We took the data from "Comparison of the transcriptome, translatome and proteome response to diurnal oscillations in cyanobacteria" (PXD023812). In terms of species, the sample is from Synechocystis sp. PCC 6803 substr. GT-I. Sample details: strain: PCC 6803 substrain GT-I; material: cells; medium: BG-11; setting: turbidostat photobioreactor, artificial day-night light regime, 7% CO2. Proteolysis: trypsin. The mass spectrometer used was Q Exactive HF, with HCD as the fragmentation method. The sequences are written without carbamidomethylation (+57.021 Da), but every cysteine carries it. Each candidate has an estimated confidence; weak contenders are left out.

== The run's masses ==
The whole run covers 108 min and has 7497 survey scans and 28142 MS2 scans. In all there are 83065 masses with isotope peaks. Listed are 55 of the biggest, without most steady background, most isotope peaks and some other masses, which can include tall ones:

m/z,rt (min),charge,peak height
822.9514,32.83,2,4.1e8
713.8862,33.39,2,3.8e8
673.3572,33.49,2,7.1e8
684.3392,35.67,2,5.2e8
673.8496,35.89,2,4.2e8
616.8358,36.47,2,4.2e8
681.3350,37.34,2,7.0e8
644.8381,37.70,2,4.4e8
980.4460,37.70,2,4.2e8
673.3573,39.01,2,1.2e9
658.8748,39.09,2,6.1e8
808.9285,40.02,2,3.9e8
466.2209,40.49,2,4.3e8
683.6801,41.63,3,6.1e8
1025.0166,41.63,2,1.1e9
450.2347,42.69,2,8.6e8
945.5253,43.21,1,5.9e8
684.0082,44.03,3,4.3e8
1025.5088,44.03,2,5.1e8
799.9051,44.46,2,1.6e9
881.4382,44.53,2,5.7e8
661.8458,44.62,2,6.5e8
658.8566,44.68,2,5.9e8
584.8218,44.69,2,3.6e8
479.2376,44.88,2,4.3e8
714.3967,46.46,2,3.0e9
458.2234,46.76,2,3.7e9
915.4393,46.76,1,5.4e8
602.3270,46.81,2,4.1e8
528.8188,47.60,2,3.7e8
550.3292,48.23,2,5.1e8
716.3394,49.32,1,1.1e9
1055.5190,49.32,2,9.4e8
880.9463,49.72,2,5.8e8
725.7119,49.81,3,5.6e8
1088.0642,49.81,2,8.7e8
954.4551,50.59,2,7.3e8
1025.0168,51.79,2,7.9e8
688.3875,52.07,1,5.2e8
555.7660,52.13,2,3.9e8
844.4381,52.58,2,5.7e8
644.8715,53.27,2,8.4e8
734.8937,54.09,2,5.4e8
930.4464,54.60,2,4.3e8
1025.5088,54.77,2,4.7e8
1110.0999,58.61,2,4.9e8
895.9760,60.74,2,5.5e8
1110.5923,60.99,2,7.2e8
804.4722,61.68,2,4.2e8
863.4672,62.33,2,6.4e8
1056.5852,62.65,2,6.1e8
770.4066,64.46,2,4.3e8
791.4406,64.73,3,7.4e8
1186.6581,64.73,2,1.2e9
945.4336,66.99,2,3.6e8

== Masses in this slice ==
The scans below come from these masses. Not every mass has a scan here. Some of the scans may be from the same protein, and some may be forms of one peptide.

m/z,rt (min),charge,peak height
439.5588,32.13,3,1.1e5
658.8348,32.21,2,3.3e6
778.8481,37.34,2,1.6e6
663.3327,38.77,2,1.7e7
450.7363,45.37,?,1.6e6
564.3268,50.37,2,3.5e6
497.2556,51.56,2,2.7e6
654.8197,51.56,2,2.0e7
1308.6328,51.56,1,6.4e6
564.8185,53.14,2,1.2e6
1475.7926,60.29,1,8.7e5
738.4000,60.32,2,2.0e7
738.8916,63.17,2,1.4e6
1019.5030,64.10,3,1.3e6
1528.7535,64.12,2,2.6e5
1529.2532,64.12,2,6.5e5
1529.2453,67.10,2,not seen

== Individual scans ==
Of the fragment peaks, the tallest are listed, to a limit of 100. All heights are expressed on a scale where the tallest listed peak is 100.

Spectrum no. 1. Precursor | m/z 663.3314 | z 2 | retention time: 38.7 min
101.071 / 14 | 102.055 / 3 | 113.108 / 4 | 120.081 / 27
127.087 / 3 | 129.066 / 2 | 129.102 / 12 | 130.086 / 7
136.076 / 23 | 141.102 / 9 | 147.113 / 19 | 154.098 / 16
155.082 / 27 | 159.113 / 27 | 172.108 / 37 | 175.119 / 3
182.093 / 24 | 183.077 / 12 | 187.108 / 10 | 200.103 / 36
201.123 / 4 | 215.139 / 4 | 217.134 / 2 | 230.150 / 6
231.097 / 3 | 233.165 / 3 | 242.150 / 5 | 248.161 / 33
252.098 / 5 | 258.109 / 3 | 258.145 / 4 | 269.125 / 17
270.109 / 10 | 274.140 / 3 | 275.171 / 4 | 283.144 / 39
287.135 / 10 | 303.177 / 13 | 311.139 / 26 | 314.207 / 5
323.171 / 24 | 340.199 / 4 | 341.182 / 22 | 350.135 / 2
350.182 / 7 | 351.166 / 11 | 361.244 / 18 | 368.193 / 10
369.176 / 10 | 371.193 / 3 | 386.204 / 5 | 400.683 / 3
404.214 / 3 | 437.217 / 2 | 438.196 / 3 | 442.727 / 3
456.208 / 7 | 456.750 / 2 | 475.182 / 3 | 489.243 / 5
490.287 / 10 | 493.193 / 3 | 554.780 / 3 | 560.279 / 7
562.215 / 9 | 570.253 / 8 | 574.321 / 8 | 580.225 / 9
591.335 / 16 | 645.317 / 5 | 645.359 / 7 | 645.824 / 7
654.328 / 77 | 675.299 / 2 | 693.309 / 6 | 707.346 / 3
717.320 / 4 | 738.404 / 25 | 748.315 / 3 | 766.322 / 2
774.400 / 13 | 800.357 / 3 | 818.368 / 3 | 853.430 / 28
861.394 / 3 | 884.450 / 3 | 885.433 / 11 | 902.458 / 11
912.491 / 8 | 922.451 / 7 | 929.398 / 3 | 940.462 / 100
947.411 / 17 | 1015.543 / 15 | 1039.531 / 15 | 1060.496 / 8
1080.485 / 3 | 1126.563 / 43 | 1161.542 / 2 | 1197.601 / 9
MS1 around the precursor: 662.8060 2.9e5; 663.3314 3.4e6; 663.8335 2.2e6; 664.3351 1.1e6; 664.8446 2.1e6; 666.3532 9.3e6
Fragment assignments: 147.113 is y1 +K, 248.161 is y2 +T, 361.244 is y3 +I, 490.287 is y4 +E, 591.335 is y5 +T, 738.404 is y6 +F, 853.430 is y7 +D, 940.462 is y8 +S, 1039.531 is y9 +V, 1126.563 is y10 +S, 1197.601 is y11 +A, 200.103 is b2 +QA, 287.135 is b3 +S, 386.204 is b4 +V, 129.102 is y1-H2O, 130.086 is y1-NH3, 230.150 is y2-H2O, 922.451 is y8-H2O, 554.780 is y10-H2O 2+, 182.093 is b2-H2O, 183.077 is b2-NH3, 269.125 is b3-H2O, 270.109 is b3-NH3, 368.193 is b4-H2O, 369.176 is b4-NH3, 456.208 is b5-NH3, 570.253 is b6-H2O, 717.320 is b7-H2O, 818.368 is b8-H2O, 947.411 is b9-H2O, 1060.496 is b10-H2O, 1161.542 is b11-H2O, 101.071 is a1, 172.108 is a2, 654.328 is precursor-H2O 2+, 159.113 is internal SV-CO, 187.108 is internal SV, 215.139 is internal IT, 231.097 is internal TE, 258.145 is internal ASV, 274.140 is internal SVS, 350.135 is internal SDF, 493.193 is internal DFTE, 102.055 is imm E, 120.081 is imm F
Best match: QASVSDFTEITK
Confidence in the match: 99%
Source protein: Large ribosomal subunit protein uL2 (rplB, P73317)

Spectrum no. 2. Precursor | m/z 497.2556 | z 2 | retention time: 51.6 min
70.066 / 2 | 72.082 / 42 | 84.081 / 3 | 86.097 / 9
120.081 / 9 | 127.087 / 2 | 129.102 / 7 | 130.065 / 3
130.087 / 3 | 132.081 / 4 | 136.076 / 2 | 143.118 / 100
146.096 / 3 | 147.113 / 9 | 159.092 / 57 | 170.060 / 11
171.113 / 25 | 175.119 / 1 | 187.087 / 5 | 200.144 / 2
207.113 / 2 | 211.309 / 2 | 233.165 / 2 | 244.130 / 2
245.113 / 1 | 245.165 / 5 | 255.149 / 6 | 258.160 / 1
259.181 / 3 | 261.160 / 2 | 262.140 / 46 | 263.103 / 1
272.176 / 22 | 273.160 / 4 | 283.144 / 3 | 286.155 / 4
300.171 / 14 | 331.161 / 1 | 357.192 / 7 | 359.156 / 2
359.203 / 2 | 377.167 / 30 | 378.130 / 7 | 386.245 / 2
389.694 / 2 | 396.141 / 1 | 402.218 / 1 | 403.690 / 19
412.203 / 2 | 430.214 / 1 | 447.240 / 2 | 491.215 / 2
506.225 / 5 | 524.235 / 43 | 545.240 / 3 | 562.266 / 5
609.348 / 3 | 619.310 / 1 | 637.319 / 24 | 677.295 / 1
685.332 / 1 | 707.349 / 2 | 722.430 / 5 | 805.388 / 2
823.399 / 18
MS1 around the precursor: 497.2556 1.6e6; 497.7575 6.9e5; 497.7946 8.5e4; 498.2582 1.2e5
Fragment assignments: 147.113 is y1 +K, 262.140 is y2 +D, 377.167 is y3 +N[Deamidated], 524.235 is y4 +F, 637.319 is y5 +L, 823.399 is y6 +W, 412.203 is y6 2+, 171.113 is b2 +AV, 357.192 is b3 +W, 129.102 is y1-H2O, 130.087 is y1-NH3, 244.130 is y2-H2O, 245.113 is y2-NH3, 359.156 is y3-H2O, 506.225 is y4-H2O, 619.310 is y5-H2O, 805.388 is y6-H2O, 403.690 is y6-NH3 2+, 143.118 is a2, 233.165 is internal LF-CO, 258.160 is internal VW-CO, 261.160 is internal LF, 263.103 is internal FN[Deamidated], 272.176 is internal WL-CO, 286.155 is internal VW, 300.171 is internal WL, 378.130 is internal FN[Deamidated]D, 447.240 is internal WLF, 491.215 is internal LFN[Deamidated]D, 562.266 is internal WLFN[Deamidated], 72.082 is imm V, 84.081 is imm K-NH3, 86.097 is imm L/I, 120.081 is imm F, 159.092 is imm W
Best match: AVWLFN[Deamidated]DK
Confidence in the match: 99%
Source protein: Slr1590 protein (slr1590, P72968)

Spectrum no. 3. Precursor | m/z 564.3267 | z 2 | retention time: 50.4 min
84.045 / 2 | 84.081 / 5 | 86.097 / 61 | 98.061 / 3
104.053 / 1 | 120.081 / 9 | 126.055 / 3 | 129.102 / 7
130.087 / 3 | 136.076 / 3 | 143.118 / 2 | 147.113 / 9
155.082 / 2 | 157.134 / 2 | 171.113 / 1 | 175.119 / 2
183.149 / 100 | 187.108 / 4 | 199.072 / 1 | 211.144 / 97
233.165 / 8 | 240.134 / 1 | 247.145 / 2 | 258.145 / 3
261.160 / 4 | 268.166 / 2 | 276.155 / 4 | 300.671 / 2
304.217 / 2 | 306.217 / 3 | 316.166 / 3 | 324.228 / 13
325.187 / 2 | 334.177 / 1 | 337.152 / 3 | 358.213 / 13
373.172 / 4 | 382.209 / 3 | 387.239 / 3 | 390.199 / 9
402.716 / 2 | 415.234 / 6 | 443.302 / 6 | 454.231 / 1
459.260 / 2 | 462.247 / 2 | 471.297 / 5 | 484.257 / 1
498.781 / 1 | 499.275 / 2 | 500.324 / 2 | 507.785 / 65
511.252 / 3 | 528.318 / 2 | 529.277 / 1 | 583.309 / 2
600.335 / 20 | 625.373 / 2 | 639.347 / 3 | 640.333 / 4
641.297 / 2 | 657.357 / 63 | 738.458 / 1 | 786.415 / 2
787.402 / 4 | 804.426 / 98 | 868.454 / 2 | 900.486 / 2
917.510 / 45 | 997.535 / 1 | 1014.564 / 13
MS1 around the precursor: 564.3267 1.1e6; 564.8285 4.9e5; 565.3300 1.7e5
Fragment assignments: 147.113 is y1 +K, 276.155 is y2 +E, 390.199 is y3 +N, 600.335 is y5 +PL, 300.671 is y5 2+, 657.357 is y6 +G, 804.426 is y7 +F, 402.716 is y7 2+, 917.510 is y8 +L, 459.260 is y8 2+, 1014.564 is y9 +P, 507.785 is y9 2+, 211.144 is b2 +LP, 324.228 is b3 +L, 471.297 is b4 +F, 528.318 is b5 +G, 625.373 is b6 +P, 738.458 is b7 +L, 129.102 is y1-H2O, 130.087 is y1-NH3, 258.145 is y2-H2O, 373.172 is y3-NH3, 583.309 is y5-NH3, 639.347 is y6-H2O, 640.333 is y6-NH3, 786.415 is y7-H2O, 787.402 is y7-NH3, 900.486 is y8-NH3, 997.535 is y9-NH3, 498.781 is y9-H2O 2+, 499.275 is y9-NH3 2+, 306.217 is b3-H2O, 183.149 is a2, 443.302 is a4, 500.324 is a5, 155.082 is internal GP, 233.165 is internal LF-CO, 261.160 is internal LF, 268.166 is internal GPL, 325.187 is internal PLN, 358.213 is internal PLF, 382.209 is internal GPLN, 415.234 is internal PLFG, 454.231 is internal PLNE, 84.045 is imm E-H2O, 84.081 is imm K-NH3, 86.097 is imm L/I, 120.081 is imm F
Best match: LPLFGPLNEK
Confidence in the match: 99%
Source protein: Pilin biogenesis protein (pilC, P74465)

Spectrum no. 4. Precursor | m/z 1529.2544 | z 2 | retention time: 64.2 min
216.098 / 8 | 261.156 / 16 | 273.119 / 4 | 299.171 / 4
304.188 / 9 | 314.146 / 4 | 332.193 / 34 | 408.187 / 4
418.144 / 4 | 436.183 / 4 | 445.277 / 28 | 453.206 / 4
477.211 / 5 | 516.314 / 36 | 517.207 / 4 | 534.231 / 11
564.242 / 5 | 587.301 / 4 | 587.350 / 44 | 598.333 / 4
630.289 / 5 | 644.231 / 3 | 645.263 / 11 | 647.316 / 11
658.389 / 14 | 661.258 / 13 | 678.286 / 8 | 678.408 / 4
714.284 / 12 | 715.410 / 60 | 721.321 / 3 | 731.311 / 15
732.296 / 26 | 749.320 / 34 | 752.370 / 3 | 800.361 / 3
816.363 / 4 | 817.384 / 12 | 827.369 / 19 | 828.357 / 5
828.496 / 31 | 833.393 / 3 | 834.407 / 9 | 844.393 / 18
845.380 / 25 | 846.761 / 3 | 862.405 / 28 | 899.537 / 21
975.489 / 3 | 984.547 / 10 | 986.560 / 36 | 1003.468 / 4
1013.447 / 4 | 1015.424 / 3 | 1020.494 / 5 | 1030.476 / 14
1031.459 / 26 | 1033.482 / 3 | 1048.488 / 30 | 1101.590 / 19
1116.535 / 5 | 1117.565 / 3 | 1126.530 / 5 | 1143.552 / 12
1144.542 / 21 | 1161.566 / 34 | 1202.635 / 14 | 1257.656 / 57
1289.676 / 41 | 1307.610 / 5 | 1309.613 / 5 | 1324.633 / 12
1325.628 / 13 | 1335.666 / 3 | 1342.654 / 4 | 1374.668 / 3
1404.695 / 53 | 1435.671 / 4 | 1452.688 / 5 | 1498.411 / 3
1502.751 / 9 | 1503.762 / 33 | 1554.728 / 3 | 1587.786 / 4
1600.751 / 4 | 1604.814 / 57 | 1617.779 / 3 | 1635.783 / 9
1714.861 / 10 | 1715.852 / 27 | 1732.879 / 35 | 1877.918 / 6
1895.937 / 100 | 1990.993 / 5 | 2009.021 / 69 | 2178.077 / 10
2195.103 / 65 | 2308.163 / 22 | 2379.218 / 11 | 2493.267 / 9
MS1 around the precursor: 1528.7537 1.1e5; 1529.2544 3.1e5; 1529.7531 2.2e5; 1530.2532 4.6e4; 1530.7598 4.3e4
Fragment assignments: 261.156 is y2 +NK, 332.193 is y3 +A, 445.277 is y4 +L, 516.314 is y5 +A, 587.350 is y6 +A, 658.389 is y7 +A, 715.410 is y8 +G, 828.496 is y9 +L, 899.537 is y10 +A, 986.560 is y11 +S, 1101.590 is y12 +D, 1202.635 is y13 +T, 1289.676 is y14 +S, 1404.695 is y15 +D, 1503.762 is y16 +V, 1604.814 is y17 +T, 1732.879 is y18 +Q, 1895.937 is y19 +Y, 2009.021 is y20 +L, 2195.103 is y21 +W, 2308.163 is y22 +L, 2379.218 is y23 +A, 2493.267 is y24 +N, 216.098 is b2 +SQ, 273.119 is b3 +G, 436.183 is b4 +Y, 564.242 is b5 +Q, 678.286 is b6 +N, 749.320 is b7 +A, 862.405 is b8 +L, 1048.488 is b9 +W, 1161.566 is b10 +L, 1324.633 is b11 +Y, 1452.688 is b12 +Q, 1587.786 is y17-NH3, 1714.861 is y18-H2O, 1715.852 is y18-NH3, 1877.918 is y19-H2O, 1990.993 is y20-H2O, 2178.077 is y21-NH3, 661.258 is b6-NH3, 731.311 is b7-H2O, 732.296 is b7-NH3, 844.393 is b8-H2O, 845.380 is b8-NH3, 1030.476 is b9-H2O, 1031.459 is b9-NH3, 1143.552 is b10-H2O, 1144.542 is b10-NH3, 1307.610 is b11-NH3, 1435.671 is b12-NH3, 1635.783 is b14-NH3, 408.187 is a4, 834.407 is a8, 1020.494 is a9, 299.171 is internal NAL, 314.146 is internal QNA, 477.211 is internal QGYQ, 1325.628 is b11 13C
Best match: SQGYQNALWLYQTVDSTDSALGAAALANK as its M+1 isotope
Confidence in the match: 99%
Source protein: Slr1590 protein (slr1590, P72968)

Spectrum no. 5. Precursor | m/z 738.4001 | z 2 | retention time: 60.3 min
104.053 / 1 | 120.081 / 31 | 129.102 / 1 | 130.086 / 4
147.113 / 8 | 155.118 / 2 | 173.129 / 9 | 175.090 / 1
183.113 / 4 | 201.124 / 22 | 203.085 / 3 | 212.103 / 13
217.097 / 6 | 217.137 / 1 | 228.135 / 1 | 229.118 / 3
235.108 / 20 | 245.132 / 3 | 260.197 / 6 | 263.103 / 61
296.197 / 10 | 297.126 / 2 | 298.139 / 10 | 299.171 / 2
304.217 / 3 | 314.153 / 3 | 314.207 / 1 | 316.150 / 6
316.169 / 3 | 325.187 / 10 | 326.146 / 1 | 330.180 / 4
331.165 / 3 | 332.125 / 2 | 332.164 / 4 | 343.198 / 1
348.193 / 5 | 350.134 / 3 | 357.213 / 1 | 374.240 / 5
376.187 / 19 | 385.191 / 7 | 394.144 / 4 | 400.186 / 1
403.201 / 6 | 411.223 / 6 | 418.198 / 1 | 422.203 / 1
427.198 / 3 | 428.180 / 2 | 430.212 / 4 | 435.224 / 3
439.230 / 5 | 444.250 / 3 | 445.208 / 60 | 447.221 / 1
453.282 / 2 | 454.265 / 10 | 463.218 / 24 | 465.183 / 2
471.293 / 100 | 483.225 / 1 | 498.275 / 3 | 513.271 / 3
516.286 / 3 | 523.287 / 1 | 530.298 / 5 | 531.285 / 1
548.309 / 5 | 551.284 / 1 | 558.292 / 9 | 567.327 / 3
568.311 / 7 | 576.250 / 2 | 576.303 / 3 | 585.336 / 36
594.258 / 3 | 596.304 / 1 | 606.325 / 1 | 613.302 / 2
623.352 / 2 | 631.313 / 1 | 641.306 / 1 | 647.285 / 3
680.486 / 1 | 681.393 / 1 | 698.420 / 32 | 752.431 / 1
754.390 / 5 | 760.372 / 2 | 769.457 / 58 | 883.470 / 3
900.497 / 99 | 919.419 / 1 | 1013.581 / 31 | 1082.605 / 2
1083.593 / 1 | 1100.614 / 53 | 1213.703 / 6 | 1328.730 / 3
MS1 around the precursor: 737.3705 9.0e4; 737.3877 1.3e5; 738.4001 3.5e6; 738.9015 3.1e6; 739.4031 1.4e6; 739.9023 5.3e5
Fragment assignments: 147.113 is y1 +K, 260.197 is y2 +L, 374.240 is y3 +N, 471.293 is y4 +P, 585.336 is y5 +N, 698.420 is y6 +L, 769.457 is y7 +A, 900.497 is y8 +M, 1013.581 is y9 +I, 1100.614 is y10 +S, 1213.703 is y11 +I, 1328.730 is y12 +D, 263.103 is b2 +FD, 376.187 is b3 +I, 463.218 is b4 +S, 576.303 is b5 +I, 129.102 is y1-H2O, 130.086 is y1-NH3, 357.213 is y3-NH3, 453.282 is y4-H2O, 454.265 is y4-NH3, 568.311 is y5-NH3, 681.393 is y6-NH3, 752.431 is y7-NH3, 883.470 is y8-NH3, 1082.605 is y10-H2O, 1083.593 is y10-NH3, 445.208 is b4-H2O, 558.292 is b5-H2O, 760.372 is b7-H2O, 235.108 is a2, 348.193 is a3, 435.224 is a4, 548.309 is a5, 173.129 is internal IS-CO, 175.090 is internal MA-CO, 183.113 is internal IS-H2O, 201.124 is internal IS, 203.085 is internal MA, 212.103 is internal NP, 217.137 is internal IM-CO, 228.135 is internal LN, 229.118 is internal DI, 245.132 is internal IM, 296.197 is internal ISI-H2O, 298.139 is internal DIS-H2O, 299.171 is internal ALN, 314.153 is internal SIM-H2O, 314.207 is internal ISI, 316.150 is internal DIS, 316.169 is internal IMA, 325.187 is internal LNP, 326.146 is internal NPN, 332.164 is internal SIM, 403.201 is internal SIMA, 430.212 is internal MALN, 439.230 is internal LNPN, 104.053 is imm M, 120.081 is imm F
Best match: FDISIMALNPNLK
Confidence in the match: 99%
Source protein: Argininosuccinate synthase (argG, P77973)

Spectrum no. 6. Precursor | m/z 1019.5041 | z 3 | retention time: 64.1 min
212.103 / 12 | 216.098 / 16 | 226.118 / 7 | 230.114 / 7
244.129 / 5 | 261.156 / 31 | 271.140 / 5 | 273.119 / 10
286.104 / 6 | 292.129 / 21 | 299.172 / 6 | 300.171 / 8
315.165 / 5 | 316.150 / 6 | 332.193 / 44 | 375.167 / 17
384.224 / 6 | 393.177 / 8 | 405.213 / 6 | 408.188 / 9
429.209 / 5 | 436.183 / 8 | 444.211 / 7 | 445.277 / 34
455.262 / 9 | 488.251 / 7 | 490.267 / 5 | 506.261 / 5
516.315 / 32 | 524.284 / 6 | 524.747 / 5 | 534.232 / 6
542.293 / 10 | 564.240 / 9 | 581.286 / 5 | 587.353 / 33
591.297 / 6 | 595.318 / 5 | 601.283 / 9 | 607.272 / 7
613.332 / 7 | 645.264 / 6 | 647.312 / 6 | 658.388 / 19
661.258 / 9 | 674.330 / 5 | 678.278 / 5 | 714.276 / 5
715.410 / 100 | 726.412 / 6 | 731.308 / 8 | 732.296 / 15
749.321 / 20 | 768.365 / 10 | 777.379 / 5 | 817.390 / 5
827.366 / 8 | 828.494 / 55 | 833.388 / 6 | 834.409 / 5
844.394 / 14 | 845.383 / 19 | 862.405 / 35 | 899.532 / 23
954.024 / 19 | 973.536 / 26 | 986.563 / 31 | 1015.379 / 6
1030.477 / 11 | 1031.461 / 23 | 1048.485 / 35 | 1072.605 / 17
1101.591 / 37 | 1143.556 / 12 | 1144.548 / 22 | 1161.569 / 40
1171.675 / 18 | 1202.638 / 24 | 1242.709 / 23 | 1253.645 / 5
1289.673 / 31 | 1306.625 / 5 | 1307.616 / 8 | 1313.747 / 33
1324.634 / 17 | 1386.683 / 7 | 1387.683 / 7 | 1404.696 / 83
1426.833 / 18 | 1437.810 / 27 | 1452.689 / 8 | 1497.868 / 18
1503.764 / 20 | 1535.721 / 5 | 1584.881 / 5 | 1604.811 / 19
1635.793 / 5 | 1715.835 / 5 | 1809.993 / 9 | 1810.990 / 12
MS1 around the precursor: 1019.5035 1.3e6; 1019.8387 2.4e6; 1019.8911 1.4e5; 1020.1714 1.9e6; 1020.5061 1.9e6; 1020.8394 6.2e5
Fragment assignments: 261.156 is y2 +NK, 332.193 is y3 +A, 445.277 is y4 +L, 516.315 is y5 +A, 587.353 is y6 +A, 658.388 is y7 +A, 715.410 is y8 +G, 828.494 is y9 +L, 899.532 is y10 +A, 986.563 is y11 +S, 1101.591 is y12 +D, 1202.638 is y13 +T, 1289.673 is y14 +S, 1404.696 is y15 +D, 1503.764 is y16 +V, 1604.811 is y17 +T, 216.098 is b2 +SQ, 273.119 is b3 +G, 436.183 is b4 +Y, 564.240 is b5 +Q, 678.278 is b6 +N, 749.321 is b7 +A, 862.405 is b8 +L, 1048.485 is b9 +W, 1161.569 is b10 +L, 1324.634 is b11 +Y, 1452.689 is b12 +Q, 244.129 is y2-NH3, 315.165 is y3-NH3, 542.293 is y12-H2O 2+, 1386.683 is y15-H2O, 1715.835 is y18-NH3, 661.258 is b6-NH3, 731.308 is b7-H2O, 732.296 is b7-NH3, 844.394 is b8-H2O, 845.383 is b8-NH3, 1030.477 is b9-H2O, 1031.461 is b9-NH3, 1143.556 is b10-H2O, 1144.548 is b10-NH3, 1306.625 is b11-H2O, 1307.616 is b11-NH3, 1535.721 is b13-H2O, 1635.793 is b14-NH3, 408.188 is a4, 834.409 is a8, 212.103 is internal QT-H2O, 230.114 is internal QT, 271.140 is internal GAAA, 292.129 is internal YQ, 299.172 is internal NAL, 300.171 is internal LW, 316.150 is internal TVD, 375.167 is internal YQT-H2O, 393.177 is internal YQT, 405.213 is internal LYQ, 444.211 is internal QTVD, 506.261 is internal LYQT, 1387.683 is y15-H2O 13C
Best match: SQGYQNALWLYQTVDSTDSALGAAALANK
Confidence in the match: 99%
Source protein: Slr1590 protein (slr1590, P72968)
Further peaks fit a co-eluting peptide: MPPQFPLATVGALVTAPDGR [z=2] - 601.283 is b5, 1437.810 is y15, 1584.881 is y16, 1809.993 is y18

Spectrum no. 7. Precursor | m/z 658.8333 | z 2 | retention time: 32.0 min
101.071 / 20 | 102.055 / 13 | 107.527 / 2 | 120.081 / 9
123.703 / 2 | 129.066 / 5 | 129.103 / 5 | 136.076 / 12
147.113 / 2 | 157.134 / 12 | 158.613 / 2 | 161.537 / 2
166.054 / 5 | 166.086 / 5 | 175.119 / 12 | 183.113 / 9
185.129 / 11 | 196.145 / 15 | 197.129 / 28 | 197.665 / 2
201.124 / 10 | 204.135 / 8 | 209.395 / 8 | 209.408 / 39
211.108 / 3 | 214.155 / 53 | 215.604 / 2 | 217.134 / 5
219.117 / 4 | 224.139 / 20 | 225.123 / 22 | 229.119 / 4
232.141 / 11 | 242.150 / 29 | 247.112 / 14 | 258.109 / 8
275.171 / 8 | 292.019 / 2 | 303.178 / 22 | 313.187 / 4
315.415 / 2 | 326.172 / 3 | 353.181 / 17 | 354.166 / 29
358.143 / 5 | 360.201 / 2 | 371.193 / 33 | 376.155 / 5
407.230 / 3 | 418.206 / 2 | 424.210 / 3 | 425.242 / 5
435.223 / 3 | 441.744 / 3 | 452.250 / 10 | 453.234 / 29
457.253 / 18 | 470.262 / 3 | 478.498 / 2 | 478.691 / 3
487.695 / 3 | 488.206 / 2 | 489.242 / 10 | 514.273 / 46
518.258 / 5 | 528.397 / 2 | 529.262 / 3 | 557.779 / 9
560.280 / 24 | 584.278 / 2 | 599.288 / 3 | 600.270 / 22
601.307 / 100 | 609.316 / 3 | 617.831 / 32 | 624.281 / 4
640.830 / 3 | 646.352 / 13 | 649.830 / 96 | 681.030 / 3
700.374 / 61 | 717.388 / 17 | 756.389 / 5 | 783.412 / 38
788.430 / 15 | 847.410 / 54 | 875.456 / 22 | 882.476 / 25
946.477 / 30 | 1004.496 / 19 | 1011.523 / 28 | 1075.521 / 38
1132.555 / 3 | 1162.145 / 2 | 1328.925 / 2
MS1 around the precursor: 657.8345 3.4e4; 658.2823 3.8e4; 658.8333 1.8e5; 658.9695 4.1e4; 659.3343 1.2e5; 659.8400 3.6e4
Fragment assignments: 175.119 is y1 +R, 232.141 is y2 +G, 303.178 is y3 +A, 360.201 is y4 +G, 457.253 is y5 +P, 514.273 is y6 +G, 601.307 is y7 +S, 700.374 is y8 +V, 847.410 is y9 +M[Oxidation], 424.210 is y9 2+, 946.477 is y10 +V, 1075.521 is y11 +E, 242.150 is b2 +QL, 371.193 is b3 +E, 470.262 is b4 +V, 584.278 is y7-NH3, 783.412 is y9-CH4SO, 882.476 is y10-CH4SO, 1011.523 is y11-CH4SO, 529.262 is y11-H2O 2+, 224.139 is b2-H2O, 225.123 is b2-NH3, 353.181 is b3-H2O, 354.166 is b3-NH3, 452.250 is b4-H2O, 453.234 is b4-NH3, 599.288 is b5-H2O, 600.270 is b5-NH3, 101.071 is a1, 214.155 is a2, 649.830 is precursor-H2O 2+, 129.066 is internal GA, 201.124 is internal EV-CO, 211.108 is internal EV-H2O, 219.117 is internal VM[Oxidation]-CO, 229.119 is internal EV, 247.112 is internal VM[Oxidation], 358.143 is internal EVM[Oxidation]-H2O, 376.155 is internal EVM[Oxidation], 489.242 is internal LEVM[Oxidation], 102.055 is imm E
Best match: QLEVM[Oxidation]VSGPGAGR
Confidence in the match: 99%
Source protein: Small ribosomal subunit protein uS11 (rpsK, P73298)
Further peaks fit a co-eluting peptide: ALQESAASELAAR [z=2] - 185.129 is b2, 313.187 is b3, 646.352 is y6, 717.388 is y7, 788.430 is y8, 875.456 is y9, 1004.496 is y10, 1132.555 is y11

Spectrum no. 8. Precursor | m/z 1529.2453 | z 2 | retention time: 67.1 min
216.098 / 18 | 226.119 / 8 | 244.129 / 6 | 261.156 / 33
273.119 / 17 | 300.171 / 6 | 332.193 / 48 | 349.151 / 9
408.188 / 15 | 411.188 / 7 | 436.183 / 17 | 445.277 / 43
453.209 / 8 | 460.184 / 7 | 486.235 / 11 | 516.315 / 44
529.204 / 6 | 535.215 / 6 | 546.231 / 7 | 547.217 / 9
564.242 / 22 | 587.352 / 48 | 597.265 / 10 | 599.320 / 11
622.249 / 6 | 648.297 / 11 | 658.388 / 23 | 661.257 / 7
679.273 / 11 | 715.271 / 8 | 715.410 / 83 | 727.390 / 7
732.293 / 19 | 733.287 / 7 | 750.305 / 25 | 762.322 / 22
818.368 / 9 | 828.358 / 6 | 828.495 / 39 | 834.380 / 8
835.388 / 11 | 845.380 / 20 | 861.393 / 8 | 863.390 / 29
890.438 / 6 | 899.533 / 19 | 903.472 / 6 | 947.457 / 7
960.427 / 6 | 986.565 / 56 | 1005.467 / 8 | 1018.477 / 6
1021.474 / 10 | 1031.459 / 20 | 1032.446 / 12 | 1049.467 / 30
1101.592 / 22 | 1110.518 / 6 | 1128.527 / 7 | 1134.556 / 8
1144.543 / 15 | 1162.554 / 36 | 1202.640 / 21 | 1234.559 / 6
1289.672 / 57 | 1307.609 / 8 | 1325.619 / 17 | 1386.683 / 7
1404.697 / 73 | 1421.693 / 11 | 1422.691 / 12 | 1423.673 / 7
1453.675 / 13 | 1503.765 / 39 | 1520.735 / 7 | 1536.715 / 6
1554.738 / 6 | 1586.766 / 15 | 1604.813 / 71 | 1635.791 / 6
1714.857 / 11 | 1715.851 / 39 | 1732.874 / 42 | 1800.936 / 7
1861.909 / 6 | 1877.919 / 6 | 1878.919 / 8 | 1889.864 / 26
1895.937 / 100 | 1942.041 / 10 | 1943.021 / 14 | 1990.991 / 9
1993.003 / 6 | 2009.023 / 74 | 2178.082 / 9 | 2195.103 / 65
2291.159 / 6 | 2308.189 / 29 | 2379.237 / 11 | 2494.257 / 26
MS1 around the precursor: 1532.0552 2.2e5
Relative to scan 6, this peptide measures about 0.99 Da heavier. Shared peaks include that scan's y10, y11, y12, y13, y14, y15, y16 and y17. Moved by the same mass: that scan's b6 to 679.273, b7 to 750.305, b8 to 863.390, b9 to 1049.467, b10 to 1162.554.
Fragment assignments: 261.156 is y2 +NK, 332.193 is y3 +A, 445.277 is y4 +L, 516.315 is y5 +A, 587.352 is y6 +A, 658.388 is y7 +A, 715.410 is y8 +G, 828.495 is y9 +L, 899.533 is y10 +A, 986.565 is y11 +S, 1101.592 is y12 +D, 1202.640 is y13 +T, 1289.672 is y14 +S, 1404.697 is y15 +D, 1503.765 is y16 +V, 1604.813 is y17 +T, 1732.874 is y18 +Q, 1895.937 is y19 +Y, 2009.023 is y20 +L, 2195.103 is y21 +W, 2308.189 is y22 +L, 2379.237 is y23 +A, 2494.257 is y24 +N[Deamidated], 1421.693 is y27 2+ +GYQ, 216.098 is b2 +SQ, 273.119 is b3 +G, 436.183 is b4 +Y, 564.242 is b5 +Q, 679.273 is b6 +N[Deamidated], 750.305 is b7 +A, 863.390 is b8 +L, 1049.467 is b9 +W, 1162.554 is b10 +L, 1325.619 is b11 +Y, 1453.675 is b12 +Q, 1554.738 is b13 +T, 244.129 is y2-NH3, 1386.683 is y15-H2O, 1714.857 is y18-H2O, 1715.851 is y18-NH3, 1877.919 is y19-H2O, 1878.919 is y19-NH3, 2178.082 is y21-NH3, 2291.159 is y22-NH3, 546.231 is b5-H2O, 547.217 is b5-NH3, 661.257 is b6-H2O, 732.293 is b7-H2O, 733.287 is b7-NH3, 845.380 is b8-H2O, 1031.459 is b9-H2O, 1032.446 is b9-NH3, 1144.543 is b10-H2O, 1307.609 is b11-H2O, 1536.715 is b13-H2O, 1635.791 is b14-H2O, 408.188 is a4, 1021.474 is a9, 1134.556 is a10, 1520.735 is precursor-NH3 2+, 300.171 is internal LW, 349.151 is internal QGY, 486.235 is internal N[Deamidated]ALW
Best match: SQGYQN[Deamidated]ALWLYQTVDSTDSALGAAALANK
Confidence in the match: 99%
Source protein: Slr1590 protein (slr1590, P72968)

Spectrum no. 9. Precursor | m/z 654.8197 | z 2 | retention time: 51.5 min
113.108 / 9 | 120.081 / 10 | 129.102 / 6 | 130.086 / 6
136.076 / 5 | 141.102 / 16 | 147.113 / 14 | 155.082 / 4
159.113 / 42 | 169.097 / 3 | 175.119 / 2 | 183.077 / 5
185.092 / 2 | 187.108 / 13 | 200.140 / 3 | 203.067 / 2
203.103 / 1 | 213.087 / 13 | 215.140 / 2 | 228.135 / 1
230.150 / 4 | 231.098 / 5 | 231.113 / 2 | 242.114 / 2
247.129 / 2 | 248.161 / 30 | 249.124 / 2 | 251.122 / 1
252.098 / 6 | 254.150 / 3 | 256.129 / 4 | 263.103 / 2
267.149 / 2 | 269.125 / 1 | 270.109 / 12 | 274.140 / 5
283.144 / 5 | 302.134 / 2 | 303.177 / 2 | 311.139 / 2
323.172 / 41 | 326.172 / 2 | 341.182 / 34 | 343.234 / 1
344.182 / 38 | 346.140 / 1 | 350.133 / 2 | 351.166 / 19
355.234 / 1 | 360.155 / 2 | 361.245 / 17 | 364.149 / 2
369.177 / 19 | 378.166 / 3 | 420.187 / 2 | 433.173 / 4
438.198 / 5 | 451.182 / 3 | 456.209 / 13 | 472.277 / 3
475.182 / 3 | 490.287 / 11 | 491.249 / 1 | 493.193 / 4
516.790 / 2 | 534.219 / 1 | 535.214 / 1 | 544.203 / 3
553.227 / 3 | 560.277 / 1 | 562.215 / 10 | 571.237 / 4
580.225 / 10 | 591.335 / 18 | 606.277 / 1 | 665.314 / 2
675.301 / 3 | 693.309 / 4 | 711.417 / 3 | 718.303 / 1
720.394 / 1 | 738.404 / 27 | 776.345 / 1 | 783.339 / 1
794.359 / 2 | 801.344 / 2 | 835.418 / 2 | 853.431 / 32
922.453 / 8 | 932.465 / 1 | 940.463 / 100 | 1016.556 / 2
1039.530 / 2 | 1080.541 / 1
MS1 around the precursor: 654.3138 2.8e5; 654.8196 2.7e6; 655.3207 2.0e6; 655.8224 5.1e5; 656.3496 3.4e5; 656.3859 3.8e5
Relative to scan 1, the neutral mass is about 17.02 Da lighter. Shared peaks include that scan's y2, y3, y4, y5, y6, y7, y8 and y9. Moved by the same mass: that scan's b2 to 183.077, b3 to 270.109, b4 to 369.177.
Fragment assignments: 147.113 is y1 +K, 248.161 is y2 +T, 361.245 is y3 +I, 490.287 is y4 +E, 591.335 is y5 +T, 738.404 is y6 +F, 853.431 is y7 +D, 940.463 is y8 +S, 1039.530 is y9 +V, 183.077 is b2 +[Gln->pyro-Glu]-QA, 270.109 is b3 +S, 369.177 is b4 +V, 456.209 is b5 +S, 571.237 is b6 +D, 718.303 is b7 +F, 129.102 is y1-H2O, 130.086 is y1-NH3, 230.150 is y2-H2O, 343.234 is y3-H2O, 472.277 is y4-H2O, 720.394 is y6-H2O, 835.418 is y7-H2O, 922.453 is y8-H2O, 252.098 is b3-H2O, 351.166 is b4-H2O, 438.198 is b5-H2O, 553.227 is b6-H2O, 801.344 is b8-H2O, 155.082 is a2, 242.114 is a3, 341.182 is a4, 159.113 is internal SV-CO, 169.097 is internal SV-H2O, 187.108 is internal SV, 203.067 is internal SD, 203.103 is internal TE-CO, 213.087 is internal TE-H2O, 215.140 is internal IT, 231.098 is internal TE, 231.113 is internal FT-H2O, 249.124 is internal FT, 256.129 is internal SVS-H2O, 263.103 is internal DF, 274.140 is internal SVS, 302.134 is internal VSD, 326.172 is internal TEI-H2O, 344.182 is internal TEI, 346.140 is internal DFT-H2O, 350.133 is internal SDF, 360.155 is internal FTE-H2O, 364.149 is internal DFT, 378.166 is internal FTE, 451.182 is internal SDFT, 491.249 is internal FTEI, 493.193 is internal DFTE, 120.081 is imm F
Best match: [Gln->pyro-Glu]-QASVSDFTEITK
Confidence in the match: 99%
Source protein: Large ribosomal subunit protein uL2 (rplB, P73317)

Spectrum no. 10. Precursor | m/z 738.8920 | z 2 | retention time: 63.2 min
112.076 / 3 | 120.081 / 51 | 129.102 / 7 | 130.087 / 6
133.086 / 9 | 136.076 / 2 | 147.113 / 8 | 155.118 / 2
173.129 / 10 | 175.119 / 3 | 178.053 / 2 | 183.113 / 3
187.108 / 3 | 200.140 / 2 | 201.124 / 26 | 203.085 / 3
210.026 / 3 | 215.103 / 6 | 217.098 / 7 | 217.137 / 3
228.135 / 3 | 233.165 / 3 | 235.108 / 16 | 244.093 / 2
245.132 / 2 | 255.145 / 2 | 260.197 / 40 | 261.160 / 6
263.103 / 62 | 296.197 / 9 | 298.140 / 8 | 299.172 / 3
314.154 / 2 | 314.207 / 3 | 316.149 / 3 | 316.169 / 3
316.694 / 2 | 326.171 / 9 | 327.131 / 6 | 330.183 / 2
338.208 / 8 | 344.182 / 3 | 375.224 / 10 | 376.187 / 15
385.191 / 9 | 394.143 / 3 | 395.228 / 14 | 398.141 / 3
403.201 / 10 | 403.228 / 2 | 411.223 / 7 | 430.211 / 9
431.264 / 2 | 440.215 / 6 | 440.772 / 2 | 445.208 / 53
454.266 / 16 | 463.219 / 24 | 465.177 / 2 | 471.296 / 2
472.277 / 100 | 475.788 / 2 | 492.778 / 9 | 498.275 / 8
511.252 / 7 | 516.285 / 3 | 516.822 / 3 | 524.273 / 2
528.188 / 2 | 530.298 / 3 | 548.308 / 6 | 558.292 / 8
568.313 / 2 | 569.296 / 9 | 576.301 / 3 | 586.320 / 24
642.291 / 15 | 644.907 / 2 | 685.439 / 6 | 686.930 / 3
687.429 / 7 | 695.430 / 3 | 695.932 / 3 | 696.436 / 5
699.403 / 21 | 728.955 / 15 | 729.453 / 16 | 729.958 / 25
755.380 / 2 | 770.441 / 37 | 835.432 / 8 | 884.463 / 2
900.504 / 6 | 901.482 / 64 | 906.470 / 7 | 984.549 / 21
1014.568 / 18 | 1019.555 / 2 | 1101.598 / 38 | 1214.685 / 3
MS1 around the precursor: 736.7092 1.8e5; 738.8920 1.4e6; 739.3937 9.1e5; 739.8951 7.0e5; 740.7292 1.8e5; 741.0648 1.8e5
Relative to scan 5, the neutral mass is about 0.98 Da heavier. The peaks in common include that scan's b2, b3, b4, b5, y1 and y2. Moved by the same mass: that scan's y3 to 375.224, y4 to 472.277, y5 to 586.320, y6 to 699.403, y7 to 770.441.
Fragment assignments: 147.113 is y1 +K, 260.197 is y2 +L, 375.224 is y3 +N[Deamidated], 472.277 is y4 +P, 586.320 is y5 +N, 699.403 is y6 +L, 770.441 is y7 +A, 901.482 is y8 +M, 1014.568 is y9 +I, 1101.598 is y10 +S, 1214.685 is y11 +I, 263.103 is b2 +FD, 376.187 is b3 +I, 463.219 is b4 +S, 576.301 is b5 +I, 129.102 is y1-H2O, 130.087 is y1-NH3, 454.266 is y4-H2O, 569.296 is y5-NH3, 884.463 is y8-NH3, 445.208 is b4-H2O, 558.292 is b5-H2O, 235.108 is a2, 548.308 is a5, 173.129 is internal IS-CO, 183.113 is internal IS-H2O, 200.140 is internal LN-CO, 201.124 is internal IS, 203.085 is internal MA, 217.137 is internal IM-CO, 228.135 is internal LN, 245.132 is internal IM, 296.197 is internal ISI-H2O, 298.140 is internal DIS-H2O, 299.172 is internal ALN, 314.207 is internal ISI, 316.149 is internal DIS, 316.169 is internal IMA, 326.171 is internal PN[Deamidated]L, 327.131 is internal NPN[Deamidated], 403.201 is internal SIMA, 430.211 is internal MALN, 440.215 is internal LNPN[Deamidated], 120.081 is imm F
Best match: FDISIMALNPN[Deamidated]LK
Confidence in the match: 99%
Source protein: Argininosuccinate synthase (argG, P77973)

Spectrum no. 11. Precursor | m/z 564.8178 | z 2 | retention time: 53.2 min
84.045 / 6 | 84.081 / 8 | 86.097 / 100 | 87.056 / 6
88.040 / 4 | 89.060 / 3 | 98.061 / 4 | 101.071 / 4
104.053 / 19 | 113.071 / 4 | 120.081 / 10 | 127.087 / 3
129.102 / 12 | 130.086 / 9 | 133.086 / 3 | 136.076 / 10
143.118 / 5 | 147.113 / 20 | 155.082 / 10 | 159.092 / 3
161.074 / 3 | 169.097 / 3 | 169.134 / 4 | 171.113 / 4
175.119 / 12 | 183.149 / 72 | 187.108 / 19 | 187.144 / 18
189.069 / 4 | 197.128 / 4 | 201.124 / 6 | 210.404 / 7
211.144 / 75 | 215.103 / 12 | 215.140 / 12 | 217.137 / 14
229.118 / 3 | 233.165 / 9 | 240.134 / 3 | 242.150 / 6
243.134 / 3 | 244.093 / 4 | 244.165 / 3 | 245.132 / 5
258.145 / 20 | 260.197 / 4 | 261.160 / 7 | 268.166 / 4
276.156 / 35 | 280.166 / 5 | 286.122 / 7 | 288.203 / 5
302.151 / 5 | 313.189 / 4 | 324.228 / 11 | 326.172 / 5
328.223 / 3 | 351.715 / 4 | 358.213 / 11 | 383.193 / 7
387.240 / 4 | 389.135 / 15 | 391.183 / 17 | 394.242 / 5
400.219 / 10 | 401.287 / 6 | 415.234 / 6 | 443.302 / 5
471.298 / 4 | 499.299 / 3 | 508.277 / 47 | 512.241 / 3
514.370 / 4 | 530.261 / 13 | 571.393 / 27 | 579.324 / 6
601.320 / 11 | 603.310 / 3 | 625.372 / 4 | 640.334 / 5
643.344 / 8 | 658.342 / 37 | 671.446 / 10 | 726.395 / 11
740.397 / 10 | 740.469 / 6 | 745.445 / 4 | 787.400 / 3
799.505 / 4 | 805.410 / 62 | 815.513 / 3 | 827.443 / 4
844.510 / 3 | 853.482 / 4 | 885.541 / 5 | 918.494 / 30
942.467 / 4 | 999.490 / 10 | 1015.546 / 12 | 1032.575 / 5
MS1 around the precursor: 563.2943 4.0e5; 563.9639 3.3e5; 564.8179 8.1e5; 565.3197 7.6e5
Compared with scan 3, the neutral mass is about 0.98 Da heavier. Recurring here: scan 3's b2, b3, b4, b6, y1 and y2. Moved by the same mass: scan 3's y3 to 391.183, y5 to 601.320, y6 to 658.342, y7 to 805.410, y8 to 918.494.
Fragment assignments: 147.113 is y1 +K, 276.156 is y2 +E, 391.183 is y3 +N[Deamidated], 601.320 is y5 +PL, 658.342 is y6 +G, 805.410 is y7 +F, 918.494 is y8 +L, 1015.546 is y9 +P, 508.277 is y9 2+, 211.144 is b2 +LP, 324.228 is b3 +L, 471.298 is b4 +F, 625.372 is b6 +GP, 853.482 is b8 +LN[Deamidated], 129.102 is y1-H2O, 130.086 is y1-NH3, 258.145 is y2-H2O, 640.334 is y6-H2O, 787.400 is y7-H2O, 183.149 is a2, 443.302 is a4, 127.087 is internal GP-CO, 155.082 is internal GP, 201.124 is internal LN[Deamidated]-CO, 229.118 is internal LN[Deamidated], 233.165 is internal LF-CO, 261.160 is internal LF, 268.166 is internal GPL, 302.151 is internal FGP, 326.172 is internal PLN[Deamidated], 358.213 is internal PLF, 383.193 is internal GPLN[Deamidated], 415.234 is internal PLFG, 84.045 is imm E-H2O, 84.081 is imm K-NH3, 86.097 is imm L/I, 120.081 is imm F
Best match: LPLFGPLN[Deamidated]EK
Confidence in the match: 99%
Source protein: Pilin biogenesis protein (pilC, P74465)

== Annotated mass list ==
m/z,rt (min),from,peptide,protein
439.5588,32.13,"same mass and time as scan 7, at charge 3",QLEVM[Oxidation]VSGPGAGR,rpsK
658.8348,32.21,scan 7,QLEVM[Oxidation]VSGPGAGR,rpsK
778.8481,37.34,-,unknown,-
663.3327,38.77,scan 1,QASVSDFTEITK,rplB
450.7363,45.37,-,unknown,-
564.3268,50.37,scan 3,LPLFGPLNEK,pilC
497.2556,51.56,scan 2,AVWLFN[Deamidated]DK,Slr1590 protein (P72968)
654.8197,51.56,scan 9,[Gln->pyro-Glu]-QASVSDFTEITK,rplB
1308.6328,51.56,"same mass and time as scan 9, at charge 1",[Gln->pyro-Glu]-QASVSDFTEITK,rplB
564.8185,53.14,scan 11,LPLFGPLN[Deamidated]EK,pilC
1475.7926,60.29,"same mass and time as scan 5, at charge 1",FDISIMALNPNLK,argG
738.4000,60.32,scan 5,FDISIMALNPNLK,argG
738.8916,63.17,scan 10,FDISIMALNPN[Deamidated]LK,argG
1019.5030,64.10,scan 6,SQGYQNALWLYQTVDSTDSALGAAALANK,Slr1590 protein (P72968)
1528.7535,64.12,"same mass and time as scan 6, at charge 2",SQGYQNALWLYQTVDSTDSALGAAALANK,Slr1590 protein (P72968)
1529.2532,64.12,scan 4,SQGYQNALWLYQTVDSTDSALGAAALANK as its M+1 isotope,Slr1590 protein (P72968)
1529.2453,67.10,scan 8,SQGYQN[Deamidated]ALWLYQTVDSTDSALGAAALANK,Slr1590 protein (P72968)

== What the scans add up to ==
- Scans 2, 4, 6 and 8: 2 peptides of Slr1590 protein (slr1590, P72968). These scans cover residues 62-98 of its 295 residues.